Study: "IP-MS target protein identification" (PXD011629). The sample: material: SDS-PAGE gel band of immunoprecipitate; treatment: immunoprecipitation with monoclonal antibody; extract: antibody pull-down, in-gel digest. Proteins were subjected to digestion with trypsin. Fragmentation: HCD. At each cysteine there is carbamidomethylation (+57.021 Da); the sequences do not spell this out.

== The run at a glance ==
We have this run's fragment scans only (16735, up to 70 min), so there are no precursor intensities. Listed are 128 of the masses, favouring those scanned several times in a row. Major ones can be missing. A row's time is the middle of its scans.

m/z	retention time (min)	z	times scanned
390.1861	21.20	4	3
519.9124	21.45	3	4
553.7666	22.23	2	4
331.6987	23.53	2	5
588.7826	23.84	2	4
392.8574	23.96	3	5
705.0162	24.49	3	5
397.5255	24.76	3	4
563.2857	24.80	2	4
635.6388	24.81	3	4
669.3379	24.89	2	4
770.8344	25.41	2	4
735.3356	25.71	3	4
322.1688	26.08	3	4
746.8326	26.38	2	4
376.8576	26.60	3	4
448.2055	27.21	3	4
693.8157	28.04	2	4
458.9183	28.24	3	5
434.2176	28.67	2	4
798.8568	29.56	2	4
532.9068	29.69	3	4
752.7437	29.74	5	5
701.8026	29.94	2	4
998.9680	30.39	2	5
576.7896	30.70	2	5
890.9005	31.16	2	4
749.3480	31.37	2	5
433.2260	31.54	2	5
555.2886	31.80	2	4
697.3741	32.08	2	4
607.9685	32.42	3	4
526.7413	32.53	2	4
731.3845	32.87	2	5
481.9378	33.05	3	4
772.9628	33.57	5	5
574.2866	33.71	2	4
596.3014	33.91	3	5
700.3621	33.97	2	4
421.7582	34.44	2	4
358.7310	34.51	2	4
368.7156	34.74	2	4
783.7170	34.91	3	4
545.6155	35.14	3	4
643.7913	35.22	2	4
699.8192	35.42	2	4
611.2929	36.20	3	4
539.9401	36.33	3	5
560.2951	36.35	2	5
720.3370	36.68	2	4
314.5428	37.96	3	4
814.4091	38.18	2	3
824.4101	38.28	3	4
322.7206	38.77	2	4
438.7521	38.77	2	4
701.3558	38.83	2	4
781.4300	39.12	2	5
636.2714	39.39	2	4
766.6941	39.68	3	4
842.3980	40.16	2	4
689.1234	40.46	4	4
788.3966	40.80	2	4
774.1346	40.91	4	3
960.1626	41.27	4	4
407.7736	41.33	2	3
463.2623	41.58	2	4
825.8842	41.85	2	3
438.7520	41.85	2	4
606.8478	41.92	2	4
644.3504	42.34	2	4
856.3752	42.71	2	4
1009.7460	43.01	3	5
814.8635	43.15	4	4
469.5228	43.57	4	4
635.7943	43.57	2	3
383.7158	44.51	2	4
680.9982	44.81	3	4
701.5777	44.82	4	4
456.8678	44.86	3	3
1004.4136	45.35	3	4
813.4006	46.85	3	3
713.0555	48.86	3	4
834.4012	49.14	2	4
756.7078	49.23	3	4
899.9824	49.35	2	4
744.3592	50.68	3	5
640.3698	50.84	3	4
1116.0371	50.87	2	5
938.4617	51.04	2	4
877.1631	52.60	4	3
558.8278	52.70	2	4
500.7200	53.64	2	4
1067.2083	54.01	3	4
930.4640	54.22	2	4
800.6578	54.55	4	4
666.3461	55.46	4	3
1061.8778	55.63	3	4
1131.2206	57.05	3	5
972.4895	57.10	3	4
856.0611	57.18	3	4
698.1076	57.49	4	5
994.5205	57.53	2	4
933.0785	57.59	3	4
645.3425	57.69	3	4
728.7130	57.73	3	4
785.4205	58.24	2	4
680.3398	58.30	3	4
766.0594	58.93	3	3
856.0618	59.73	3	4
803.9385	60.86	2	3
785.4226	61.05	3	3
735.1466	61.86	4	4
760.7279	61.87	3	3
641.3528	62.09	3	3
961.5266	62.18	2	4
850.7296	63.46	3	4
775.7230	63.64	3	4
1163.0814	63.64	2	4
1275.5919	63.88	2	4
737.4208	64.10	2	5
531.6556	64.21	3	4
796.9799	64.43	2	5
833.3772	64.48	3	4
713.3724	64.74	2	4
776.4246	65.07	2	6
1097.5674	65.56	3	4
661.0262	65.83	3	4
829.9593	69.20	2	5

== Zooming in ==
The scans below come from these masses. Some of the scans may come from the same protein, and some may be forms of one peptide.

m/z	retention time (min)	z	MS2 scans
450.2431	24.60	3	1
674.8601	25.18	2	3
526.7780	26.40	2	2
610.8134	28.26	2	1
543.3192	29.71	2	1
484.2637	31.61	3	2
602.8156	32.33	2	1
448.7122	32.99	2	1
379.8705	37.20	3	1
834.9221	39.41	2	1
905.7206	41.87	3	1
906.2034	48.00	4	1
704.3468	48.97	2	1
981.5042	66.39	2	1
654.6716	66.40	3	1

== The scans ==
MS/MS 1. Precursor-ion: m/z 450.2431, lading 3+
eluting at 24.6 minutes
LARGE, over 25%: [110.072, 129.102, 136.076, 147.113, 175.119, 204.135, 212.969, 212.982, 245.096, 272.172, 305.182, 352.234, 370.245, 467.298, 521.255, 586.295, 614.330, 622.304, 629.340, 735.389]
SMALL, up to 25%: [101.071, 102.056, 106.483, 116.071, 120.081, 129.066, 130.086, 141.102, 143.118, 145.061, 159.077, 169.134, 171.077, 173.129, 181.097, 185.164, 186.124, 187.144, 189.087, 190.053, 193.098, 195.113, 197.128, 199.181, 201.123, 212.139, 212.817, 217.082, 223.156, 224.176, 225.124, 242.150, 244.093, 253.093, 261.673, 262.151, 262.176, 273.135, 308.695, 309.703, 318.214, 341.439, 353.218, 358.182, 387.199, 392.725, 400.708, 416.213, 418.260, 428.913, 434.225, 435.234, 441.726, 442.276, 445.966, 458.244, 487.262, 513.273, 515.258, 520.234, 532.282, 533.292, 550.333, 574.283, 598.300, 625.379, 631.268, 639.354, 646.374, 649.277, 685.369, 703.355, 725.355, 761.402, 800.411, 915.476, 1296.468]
Putative peptide: KLQPM[+15.9949]ITSETGK (confidence 0.99)
Protein: Serum response factor (SRF, P11831, Homo sapiens)
Ion assignments:
147.11 y1
204.14 y2
305.18 y3
434.23 y4
521.26 y5
622.30 y6
735.39 y7
370.25 b3
467.30 b4
614.33 b5
129.10 y1-H2O
130.09 y1-NH3
186.12 y2-H2O
416.21 y4-H2O
915.48 y9-CH4SO
224.18 b2-H2O
352.23 b3-H2O
353.22 b3-NH3
550.33 b5-CH4SO
428.91 prec-CH4SO³⁺
358.18 PM[+15.9949]I internal
101.07 Imm-Q
102.06 Imm-E

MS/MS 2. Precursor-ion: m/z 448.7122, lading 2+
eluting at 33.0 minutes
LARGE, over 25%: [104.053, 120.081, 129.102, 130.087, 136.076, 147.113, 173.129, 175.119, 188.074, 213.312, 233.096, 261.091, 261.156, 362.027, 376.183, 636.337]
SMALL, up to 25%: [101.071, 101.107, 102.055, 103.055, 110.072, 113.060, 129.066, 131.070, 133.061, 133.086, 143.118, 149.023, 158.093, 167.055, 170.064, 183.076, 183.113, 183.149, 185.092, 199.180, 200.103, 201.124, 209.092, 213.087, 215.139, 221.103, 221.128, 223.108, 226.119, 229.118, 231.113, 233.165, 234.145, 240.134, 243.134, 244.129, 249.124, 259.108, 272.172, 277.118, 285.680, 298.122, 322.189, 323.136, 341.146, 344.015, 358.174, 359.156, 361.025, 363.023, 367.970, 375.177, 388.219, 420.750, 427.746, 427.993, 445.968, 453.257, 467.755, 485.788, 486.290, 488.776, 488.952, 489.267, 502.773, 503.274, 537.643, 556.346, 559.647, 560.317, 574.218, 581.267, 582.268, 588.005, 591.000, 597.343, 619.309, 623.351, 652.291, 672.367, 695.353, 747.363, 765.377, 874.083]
Putative peptide: MEFIDNK (confidence 0.99)
Protein: Serum response factor (SRF, P11831, Homo sapiens)
Ion assignments:
147.11 y1
261.16 y2
376.18 y3
489.27 y4
636.34 y5
765.38 y6
261.09 b2
129.10 y1-H2O
130.09 y1-NH3
244.13 y2-NH3
358.17 y3-H2O
359.16 y3-NH3
619.31 y5-NH3
747.36 y6-H2O
233.10 a2
101.11 Imm-K
102.06 Imm-E
104.05 Imm-M
120.08 Imm-F

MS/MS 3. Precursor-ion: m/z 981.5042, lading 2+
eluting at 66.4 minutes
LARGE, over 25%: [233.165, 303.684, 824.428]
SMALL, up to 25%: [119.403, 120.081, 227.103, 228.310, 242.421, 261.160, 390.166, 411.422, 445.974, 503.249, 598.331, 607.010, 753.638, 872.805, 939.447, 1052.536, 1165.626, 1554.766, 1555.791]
Putative peptide: FLFPEYILDPEPQPTR (confidence 0.90)
Protein: Nitric oxide-associated protein 1 (NOA1, Q8NC60, Homo sapiens)
Ion assignments:
598.33 y5
824.43 y7
939.45 y8
1052.54 y9
1165.63 y10
1554.77 y13
261.16 b2
233.17 a2
227.10 PE internal
390.17 PEY internal
503.25 PEYI internal
120.08 Imm-F

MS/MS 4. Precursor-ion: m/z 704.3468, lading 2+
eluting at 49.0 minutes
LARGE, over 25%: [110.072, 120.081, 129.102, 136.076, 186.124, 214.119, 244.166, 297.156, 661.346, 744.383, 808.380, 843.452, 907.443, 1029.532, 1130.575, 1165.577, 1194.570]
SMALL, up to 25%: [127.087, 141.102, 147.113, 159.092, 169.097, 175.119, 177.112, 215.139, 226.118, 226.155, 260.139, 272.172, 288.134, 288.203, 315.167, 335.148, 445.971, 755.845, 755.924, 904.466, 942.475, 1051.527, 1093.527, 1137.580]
Putative peptide: NVTWVM[+15.9949]VNLCR (confidence 0.99)
Protein: Importin subunit alpha-3 (KPNA4, O00629, Homo sapiens)
Ion assignments:
175.12 y1
335.15 y2
661.35 y5
808.38 y6
907.44 y7
1093.53 y8
1194.57 y9
214.12 b2
315.17 b3
744.38 y6-CH4SO
843.45 y7-CH4SO
1029.53 y8-CH4SO
1130.58 y9-CH4SO
297.16 b3-H2O
186.12 a2
159.09 Imm-W

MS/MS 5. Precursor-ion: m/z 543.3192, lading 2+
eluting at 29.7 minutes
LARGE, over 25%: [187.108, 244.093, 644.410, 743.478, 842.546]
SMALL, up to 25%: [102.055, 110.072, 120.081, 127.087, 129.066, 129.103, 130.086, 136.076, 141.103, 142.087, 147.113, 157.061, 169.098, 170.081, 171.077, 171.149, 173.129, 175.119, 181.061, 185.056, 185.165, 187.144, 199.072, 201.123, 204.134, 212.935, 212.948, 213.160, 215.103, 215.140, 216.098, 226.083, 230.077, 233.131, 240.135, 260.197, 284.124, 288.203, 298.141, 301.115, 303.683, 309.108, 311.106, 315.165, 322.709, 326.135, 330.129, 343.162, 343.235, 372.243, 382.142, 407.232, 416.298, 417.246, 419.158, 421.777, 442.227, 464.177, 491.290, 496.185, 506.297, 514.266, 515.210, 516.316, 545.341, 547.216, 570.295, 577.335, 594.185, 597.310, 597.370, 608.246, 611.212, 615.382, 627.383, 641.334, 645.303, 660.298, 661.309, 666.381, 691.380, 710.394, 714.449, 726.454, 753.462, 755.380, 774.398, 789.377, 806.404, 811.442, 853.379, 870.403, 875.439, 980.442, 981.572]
Putative peptide: NEVVVELRK (confidence 0.99)
Protein: Importin subunit alpha-3 (KPNA4, O00629, Homo sapiens)
Ion assignments:
147.11 y1
416.30 y3
545.34 y4
644.41 y5
322.71 y5²⁺
743.48 y6
372.24 y6²⁺
842.55 y7
421.78 y7²⁺
244.09 b2
343.16 b3
442.23 b4
129.10 y1-H2O
130.09 y1-NH3
627.38 y5-NH3
726.45 y6-NH3
226.08 b2-H2O
326.14 b3-NH3
216.10 a2
315.17 a3
102.06 Imm-E
Looks chimeric with: DVDNAYM[+15.9949]IK (2+), giving b2 215.10, y2 260.20, b3 330.13, y3 407.23, b5 515.21, y4 570.30, y5 641.33, y6 755.38, y7 870.40

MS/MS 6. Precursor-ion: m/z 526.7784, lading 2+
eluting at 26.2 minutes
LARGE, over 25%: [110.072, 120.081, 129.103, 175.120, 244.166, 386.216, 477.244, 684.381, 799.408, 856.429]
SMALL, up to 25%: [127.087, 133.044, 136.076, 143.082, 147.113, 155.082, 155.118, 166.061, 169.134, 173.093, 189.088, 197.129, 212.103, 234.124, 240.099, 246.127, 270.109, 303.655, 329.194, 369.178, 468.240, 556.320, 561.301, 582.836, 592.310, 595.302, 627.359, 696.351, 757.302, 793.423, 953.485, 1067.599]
Putative peptide: VPGN[+0.9840]GAGLGPGR (confidence 0.99)
Protein: Serum response factor (SRF, P11831, Homo sapiens)
Ion assignments:
175.12 y1
329.19 y3
386.22 y4
556.32 y6
627.36 y7
684.38 y8
799.41 y9
856.43 y10
953.49 y11
477.24 y11²⁺
197.13 b2
369.18 b4
169.13 a2
127.09 PG-CO internal
155.08 PG internal
212.10 GPG internal
270.11 PGN[+0.9840] internal

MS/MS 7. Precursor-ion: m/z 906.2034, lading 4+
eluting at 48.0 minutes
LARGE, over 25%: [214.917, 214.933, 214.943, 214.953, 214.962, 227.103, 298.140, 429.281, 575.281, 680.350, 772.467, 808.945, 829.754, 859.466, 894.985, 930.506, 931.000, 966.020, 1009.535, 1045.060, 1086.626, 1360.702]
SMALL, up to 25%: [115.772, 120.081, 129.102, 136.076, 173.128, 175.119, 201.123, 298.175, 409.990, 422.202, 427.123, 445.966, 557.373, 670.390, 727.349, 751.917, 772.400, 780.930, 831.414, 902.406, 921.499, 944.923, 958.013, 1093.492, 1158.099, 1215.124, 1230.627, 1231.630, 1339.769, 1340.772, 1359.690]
Putative peptide: SLSEM[+15.9949]EIGMVVGGPEASAAATGGYGPVSGAVSGAKPGKK isolated at M+1 (confidence 0.55); else SLSEMEIGM[+15.9949]VVGGPEASAAATGGYGPVSGAVSGAKPGKK isolated at M+1 (confidence 0.35)
The peaks do not settle the modification site.
Protein: Serum response factor (SRF, P11831, Homo sapiens)
Ion assignments for the leading candidate:
429.28 y4
557.37 y5
772.47 y8
1086.63 y12
1339.77 y15
670.39 y15²⁺
751.92 y16²⁺
808.95 y18²⁺
859.47 y19²⁺
894.99 y20²⁺
930.51 y21²⁺
966.02 y22²⁺
1009.54 y23²⁺
1045.06 y24²⁺
1158.10 y26²⁺
772.40 y26³⁺
1215.12 y28²⁺
201.12 b2
1093.49 b10
129.10 y1-H2O
921.50 y21-H2O²⁺
173.13 a2
227.10 PE internal
298.14 PEA internal
136.08 Imm-Y
931.00 y21²⁺ 13C
1340.77 y15 13C

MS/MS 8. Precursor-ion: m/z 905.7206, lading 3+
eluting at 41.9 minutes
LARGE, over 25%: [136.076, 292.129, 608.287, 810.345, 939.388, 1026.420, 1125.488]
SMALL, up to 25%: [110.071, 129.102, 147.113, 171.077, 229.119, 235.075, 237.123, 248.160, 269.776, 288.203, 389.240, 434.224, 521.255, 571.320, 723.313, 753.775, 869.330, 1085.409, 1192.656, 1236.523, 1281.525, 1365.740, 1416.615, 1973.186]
Putative peptide: M[+15.9949]SATGFEETDLTYQVSESDSSGETK (confidence 0.99)
Protein: Serum response factor (SRF, P11831, Homo sapiens)
Ion assignments:
147.11 y1
248.16 y2
434.22 y4
521.26 y5
608.29 y6
723.31 y7
810.35 y8
939.39 y9
1026.42 y10
1125.49 y11
1416.62 y13
235.08 b2
869.33 b8
1085.41 b10
129.10 y1-H2O
1236.52 y12-NH3
171.08 b2-CH4SO
1281.53 b12-H2O
229.12 DL internal
292.13 YQ internal
136.08 Imm-Y

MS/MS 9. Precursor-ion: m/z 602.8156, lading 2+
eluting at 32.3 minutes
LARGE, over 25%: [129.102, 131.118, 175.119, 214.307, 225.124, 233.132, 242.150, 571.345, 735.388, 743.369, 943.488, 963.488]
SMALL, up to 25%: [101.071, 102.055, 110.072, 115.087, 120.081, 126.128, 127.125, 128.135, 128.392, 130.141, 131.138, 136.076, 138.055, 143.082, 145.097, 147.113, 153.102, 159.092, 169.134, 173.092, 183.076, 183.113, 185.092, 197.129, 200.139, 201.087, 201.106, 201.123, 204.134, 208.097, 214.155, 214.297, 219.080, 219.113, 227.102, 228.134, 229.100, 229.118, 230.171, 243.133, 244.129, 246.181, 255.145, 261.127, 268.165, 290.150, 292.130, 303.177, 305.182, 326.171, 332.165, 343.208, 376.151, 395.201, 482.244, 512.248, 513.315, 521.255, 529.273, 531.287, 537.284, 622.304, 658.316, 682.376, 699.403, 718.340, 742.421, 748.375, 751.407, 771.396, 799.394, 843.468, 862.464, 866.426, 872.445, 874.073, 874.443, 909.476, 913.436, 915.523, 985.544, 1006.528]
Against scan 1, this peptide measures about 144.09 Da lighter. The peaks in common include that scan's y1, y2, y3, y5, y6 and y7.
Putative peptide: LQPMITSETGK (confidence 0.99)
Protein: Serum response factor (SRF, P11831, Homo sapiens)
Ion assignments:
147.11 y1
204.13 y2
305.18 y3
521.26 y5
622.30 y6
735.39 y7
866.43 y8
963.49 y9
482.24 y9²⁺
242.15 b2
129.10 y1-H2O
225.12 b2-NH3
214.16 a2
101.07 Imm-Q
102.06 Imm-E
Looks chimeric with: FAAATGATPIAGR (2+), giving y1 175.12, b2 219.11, b3 290.15, y3 303.18, y5 513.32, y8 742.42, y9 843.47, y11 985.54

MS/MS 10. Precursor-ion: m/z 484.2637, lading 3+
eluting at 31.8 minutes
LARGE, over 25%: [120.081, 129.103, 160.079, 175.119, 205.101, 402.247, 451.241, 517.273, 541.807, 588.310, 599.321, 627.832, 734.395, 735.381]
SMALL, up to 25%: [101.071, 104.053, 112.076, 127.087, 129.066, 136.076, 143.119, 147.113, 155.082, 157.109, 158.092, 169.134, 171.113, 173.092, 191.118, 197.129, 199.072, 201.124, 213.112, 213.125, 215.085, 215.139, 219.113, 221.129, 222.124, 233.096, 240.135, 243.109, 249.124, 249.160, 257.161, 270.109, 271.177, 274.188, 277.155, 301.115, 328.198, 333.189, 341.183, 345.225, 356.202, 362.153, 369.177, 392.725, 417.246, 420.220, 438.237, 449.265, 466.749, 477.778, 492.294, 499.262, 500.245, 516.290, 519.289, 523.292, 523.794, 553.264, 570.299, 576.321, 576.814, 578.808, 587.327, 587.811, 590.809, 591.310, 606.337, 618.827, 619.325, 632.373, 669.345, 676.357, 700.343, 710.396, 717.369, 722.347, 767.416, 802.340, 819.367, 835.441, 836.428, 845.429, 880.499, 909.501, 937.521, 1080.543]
Compared with scan 6, this peptide measures about 398.23 Da heavier. Shared peaks include that scan's b2, b4 and y1. Shifted by that mass, divided by the ion's charge: scan 6's y11²⁺ to 676.36 (y14²⁺ here).
Putative peptide: VPGN[+0.9840]GAGLGPGRLER (confidence 0.99)
Protein: Serum response factor (SRF, P11831, Homo sapiens)
Ion assignments:
175.12 y1
417.25 y3
392.73 y7²⁺
449.27 y8²⁺
477.78 y9²⁺
541.81 y11²⁺
599.32 y12²⁺
627.83 y13²⁺
676.36 y14²⁺
451.24 y14³⁺
197.13 b2
369.18 b4
157.11 y1-H2O
158.09 y1-NH3
710.40 y6-NH3
767.42 y7-NH3
880.50 y8-NH3
937.52 y9-NH3
590.81 y12-NH3²⁺
618.83 y13-H2O²⁺
619.33 y13-NH3²⁺
169.13 a2
341.18 a4
270.11 PGN[+0.9840] internal
301.12 GN[+0.9840]GA internal
591.31 y12-NH3²⁺ 13C

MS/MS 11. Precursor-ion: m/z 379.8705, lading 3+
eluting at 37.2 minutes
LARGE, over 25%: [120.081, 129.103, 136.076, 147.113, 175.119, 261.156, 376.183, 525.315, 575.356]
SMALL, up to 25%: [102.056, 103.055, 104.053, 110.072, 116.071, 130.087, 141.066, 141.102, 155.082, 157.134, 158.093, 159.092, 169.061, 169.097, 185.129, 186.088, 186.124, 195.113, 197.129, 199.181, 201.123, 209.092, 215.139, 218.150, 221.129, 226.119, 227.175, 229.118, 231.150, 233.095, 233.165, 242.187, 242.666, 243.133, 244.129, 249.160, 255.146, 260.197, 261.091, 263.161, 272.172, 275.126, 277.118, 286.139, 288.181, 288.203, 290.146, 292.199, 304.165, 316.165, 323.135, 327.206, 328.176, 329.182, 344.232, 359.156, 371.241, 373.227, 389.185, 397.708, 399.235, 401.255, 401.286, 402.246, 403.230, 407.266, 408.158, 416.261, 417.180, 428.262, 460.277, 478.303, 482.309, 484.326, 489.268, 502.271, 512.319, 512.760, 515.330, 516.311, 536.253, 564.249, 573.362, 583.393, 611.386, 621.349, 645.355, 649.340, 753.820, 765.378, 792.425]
Compared with scan 2, the neutral mass is about 241.18 Da heavier. Recurring here: scan 2's y1, y2, y3, y4 and y6. Moved by the same mass: that scan's b2 to 502.27 (b4 here).
Putative peptide: IKMEFIDNK (confidence 0.99)
Protein: Serum response factor (SRF, P11831, Homo sapiens)
Ion assignments:
147.11 y1
261.16 y2
376.18 y3
489.27 y4
765.38 y6
512.76 y8²⁺
242.19 b2
373.23 b3
502.27 b4
649.34 b5
129.10 y1-H2O
130.09 y1-NH3
244.13 y2-NH3
359.16 y3-NH3
316.17 b5-H2O²⁺
389.19 KME internal
408.16 MEF internal
536.25 KMEF internal
102.06 Imm-E
104.05 Imm-M
120.08 Imm-F
Looks chimeric with: ASGKFELLDR (3+), giving y1 175.12, y2 290.15, y3 403.23, y4 516.31, y5 645.36, y6 792.43

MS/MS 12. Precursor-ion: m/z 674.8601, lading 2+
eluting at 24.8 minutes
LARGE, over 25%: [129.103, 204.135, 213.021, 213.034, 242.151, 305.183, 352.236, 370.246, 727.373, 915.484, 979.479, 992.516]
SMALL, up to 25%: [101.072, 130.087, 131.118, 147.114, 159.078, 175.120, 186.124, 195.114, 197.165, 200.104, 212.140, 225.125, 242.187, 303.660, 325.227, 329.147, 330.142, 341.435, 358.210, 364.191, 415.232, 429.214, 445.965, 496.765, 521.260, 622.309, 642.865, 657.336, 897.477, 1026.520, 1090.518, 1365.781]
The same neutral mass as scan 1, in a different charge state and at about the same time. The peaks in common include that scan's b3, y1, y2, y3, y5 and y6.
Putative peptide: KLQPM[+15.9949]ITSETGK (confidence 0.99)
Protein: Serum response factor (SRF, P11831, Homo sapiens)
Ion assignments:
147.11 y1
204.14 y2
305.18 y3
521.26 y5
622.31 y6
979.48 y9
242.19 b2
370.25 b3
129.10 y1-H2O
130.09 y1-NH3
186.12 y2-H2O
915.48 y9-CH4SO
1090.52 y10-NH3
352.24 b3-H2O
642.87 prec-CH4SO²⁺
101.07 Imm-Q
Looks chimeric with: LQEAQMQQGPEAHKEPPAPSQGPGGK (4+), giving b2 242.15, y4 358.21, y5 415.23, y8 727.37, y11 992.52

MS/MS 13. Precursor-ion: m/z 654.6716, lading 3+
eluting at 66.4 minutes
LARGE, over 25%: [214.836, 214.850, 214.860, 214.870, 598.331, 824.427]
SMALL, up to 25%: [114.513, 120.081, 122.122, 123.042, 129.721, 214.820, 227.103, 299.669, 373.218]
Putative peptide: FLFPEYILDPEPQPTR (confidence 0.60)
Protein: Nitric oxide-associated protein 1 (NOA1, Q8NC60, Homo sapiens), if the peptide is right
Ion assignments:
373.22 y3
598.33 y5
299.67 y5²⁺
824.43 y7
120.08 Imm-F

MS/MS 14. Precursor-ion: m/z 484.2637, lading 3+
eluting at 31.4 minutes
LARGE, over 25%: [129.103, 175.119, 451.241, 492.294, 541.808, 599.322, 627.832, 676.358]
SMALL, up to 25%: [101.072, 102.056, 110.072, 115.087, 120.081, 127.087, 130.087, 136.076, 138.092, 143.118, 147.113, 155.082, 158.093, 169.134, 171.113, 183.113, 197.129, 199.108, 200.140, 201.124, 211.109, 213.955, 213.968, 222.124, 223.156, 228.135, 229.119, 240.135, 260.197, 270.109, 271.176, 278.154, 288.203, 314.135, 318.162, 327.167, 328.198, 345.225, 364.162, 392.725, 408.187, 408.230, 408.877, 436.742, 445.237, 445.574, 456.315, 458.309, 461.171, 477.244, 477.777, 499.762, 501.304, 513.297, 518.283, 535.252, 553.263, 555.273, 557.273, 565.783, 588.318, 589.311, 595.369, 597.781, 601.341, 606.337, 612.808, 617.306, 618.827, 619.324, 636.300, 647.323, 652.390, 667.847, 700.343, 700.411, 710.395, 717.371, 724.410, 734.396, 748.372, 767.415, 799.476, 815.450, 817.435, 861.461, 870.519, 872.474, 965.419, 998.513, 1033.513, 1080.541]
The same precursor as scan 10 and at about the same time. The peaks in common include that scan's y1, y7²⁺, y9²⁺, y11²⁺, y12²⁺, y13²⁺, y14²⁺ and y14³⁺.
Putative peptide: VPGN[+0.9840]GAGLGPGRLER (confidence 0.98)
Protein: Serum response factor (SRF, P11831, Homo sapiens)
Ion assignments:
175.12 y1
392.73 y7²⁺
477.78 y9²⁺
513.30 y10²⁺
541.81 y11²⁺
599.32 y12²⁺
627.83 y13²⁺
676.36 y14²⁺
451.24 y14³⁺
197.13 b2
158.09 y1-NH3
710.40 y6-NH3
767.42 y7-NH3
618.83 y13-H2O²⁺
619.32 y13-NH3²⁺
667.85 y14-NH3²⁺
408.19 b5-H2O
169.13 a2
228.14 GLG internal
270.11 PGN[+0.9840] internal
102.06 Imm-E

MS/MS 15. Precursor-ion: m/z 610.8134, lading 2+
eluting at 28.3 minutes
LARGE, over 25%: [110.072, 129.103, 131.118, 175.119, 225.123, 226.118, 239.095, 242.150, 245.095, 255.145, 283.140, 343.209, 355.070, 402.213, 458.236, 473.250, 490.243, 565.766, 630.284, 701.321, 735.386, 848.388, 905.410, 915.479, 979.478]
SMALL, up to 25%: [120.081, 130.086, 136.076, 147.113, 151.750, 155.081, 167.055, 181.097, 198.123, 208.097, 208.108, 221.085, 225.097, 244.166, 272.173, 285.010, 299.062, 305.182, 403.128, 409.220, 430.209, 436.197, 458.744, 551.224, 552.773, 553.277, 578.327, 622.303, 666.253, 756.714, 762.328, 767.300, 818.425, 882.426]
Relative to scan 9, the neutral mass is about 16.00 Da heavier. Recurring here: scan 9's b2, y1, y3, y6 and y7. Moved by the same mass, divided by the ion's charge: that scan's y8 to 882.43, y9 to 979.48, y9²⁺ to 490.24.
Putative peptide: LQPM[+15.9949]ITSETGK (confidence 0.99)
Protein: Serum response factor (SRF, P11831, Homo sapiens)
Ion assignments:
147.11 y1
305.18 y3
622.30 y6
735.39 y7
882.43 y8
979.48 y9
490.24 y9²⁺
242.15 b2
129.10 y1-H2O
130.09 y1-NH3
818.43 y8-CH4SO
915.48 y9-CH4SO
225.12 b2-NH3

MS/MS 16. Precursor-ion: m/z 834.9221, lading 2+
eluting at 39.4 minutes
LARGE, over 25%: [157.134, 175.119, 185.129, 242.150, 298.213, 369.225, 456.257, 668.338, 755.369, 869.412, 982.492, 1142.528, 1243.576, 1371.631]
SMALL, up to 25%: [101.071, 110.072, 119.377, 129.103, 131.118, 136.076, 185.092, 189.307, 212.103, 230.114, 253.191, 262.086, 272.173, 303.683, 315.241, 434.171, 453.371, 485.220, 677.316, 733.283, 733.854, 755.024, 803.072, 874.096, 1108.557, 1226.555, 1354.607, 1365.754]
Putative peptide: ALIQTCLNSPDSPPR (confidence 0.99)
Protein: Serum response factor (SRF, P11831, Homo sapiens)
Ion assignments:
175.12 y1
272.17 y2
369.23 y3
456.26 y4
668.34 y6
755.37 y7
869.41 y8
982.49 y9
1142.53 y10
1243.58 y11
1371.63 y12
185.13 b2
298.21 b3
1226.56 y11-NH3
1354.61 y12-NH3
677.32 y12-H2O²⁺
733.85 y13-H2O²⁺
157.13 a2
185.09 SP internal
212.10 QT-H2O internal
230.11 QT internal
242.15 IQ internal
262.09 TC internal
101.07 Imm-Q

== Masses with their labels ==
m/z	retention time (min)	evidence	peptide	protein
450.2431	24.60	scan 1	KLQPM[+15.9949]ITSETGK	SRF
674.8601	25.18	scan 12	KLQPM[+15.9949]ITSETGK	SRF
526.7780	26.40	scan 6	VPGN[+0.9840]GAGLGPGR	SRF
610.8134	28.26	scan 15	LQPM[+15.9949]ITSETGK	SRF
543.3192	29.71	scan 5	NEVVVELRK	KPNA4
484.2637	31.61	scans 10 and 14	VPGN[+0.9840]GAGLGPGRLER	SRF
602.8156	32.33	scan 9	LQPMITSETGK	SRF
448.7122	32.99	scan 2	MEFIDNK	SRF
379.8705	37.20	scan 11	IKMEFIDNK	SRF
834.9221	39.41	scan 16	ALIQTCLNSPDSPPR	SRF
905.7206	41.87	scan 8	M[+15.9949]SATGFEETDLTYQVSESDSSGETK	SRF
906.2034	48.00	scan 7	SLSEM[+15.9949]EIGMVVGGPEASAAATGGYGPVSGAVSGAKPGKK isolated at M+1 (site uncertain)	SRF
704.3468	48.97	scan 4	NVTWVM[+15.9949]VNLCR	KPNA4
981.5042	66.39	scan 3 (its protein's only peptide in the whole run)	FLFPEYILDPEPQPTR	NOA1 (rests on one peptide)
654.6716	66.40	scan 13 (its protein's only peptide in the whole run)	FLFPEYILDPEPQPTR (uncertain)	NOA1, if the peptide is right (rests on one peptide)

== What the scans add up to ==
- Scans 1, 2, 6, 7, 8, 9, 10, 11, 12, 14, 15 and 16: 9 peptides of Serum response factor (SRF, P11831, Homo sapiens). These scans cover residues 44-58, 101-139, 146-154, 201-227 and 236-260 of its 508 residues.
- Scans 4 and 5: 2 peptides of Importin subunit alpha-3 (KPNA4, O00629, Homo sapiens). These scans cover residues 30-38 and 219-229 of its 521 residues.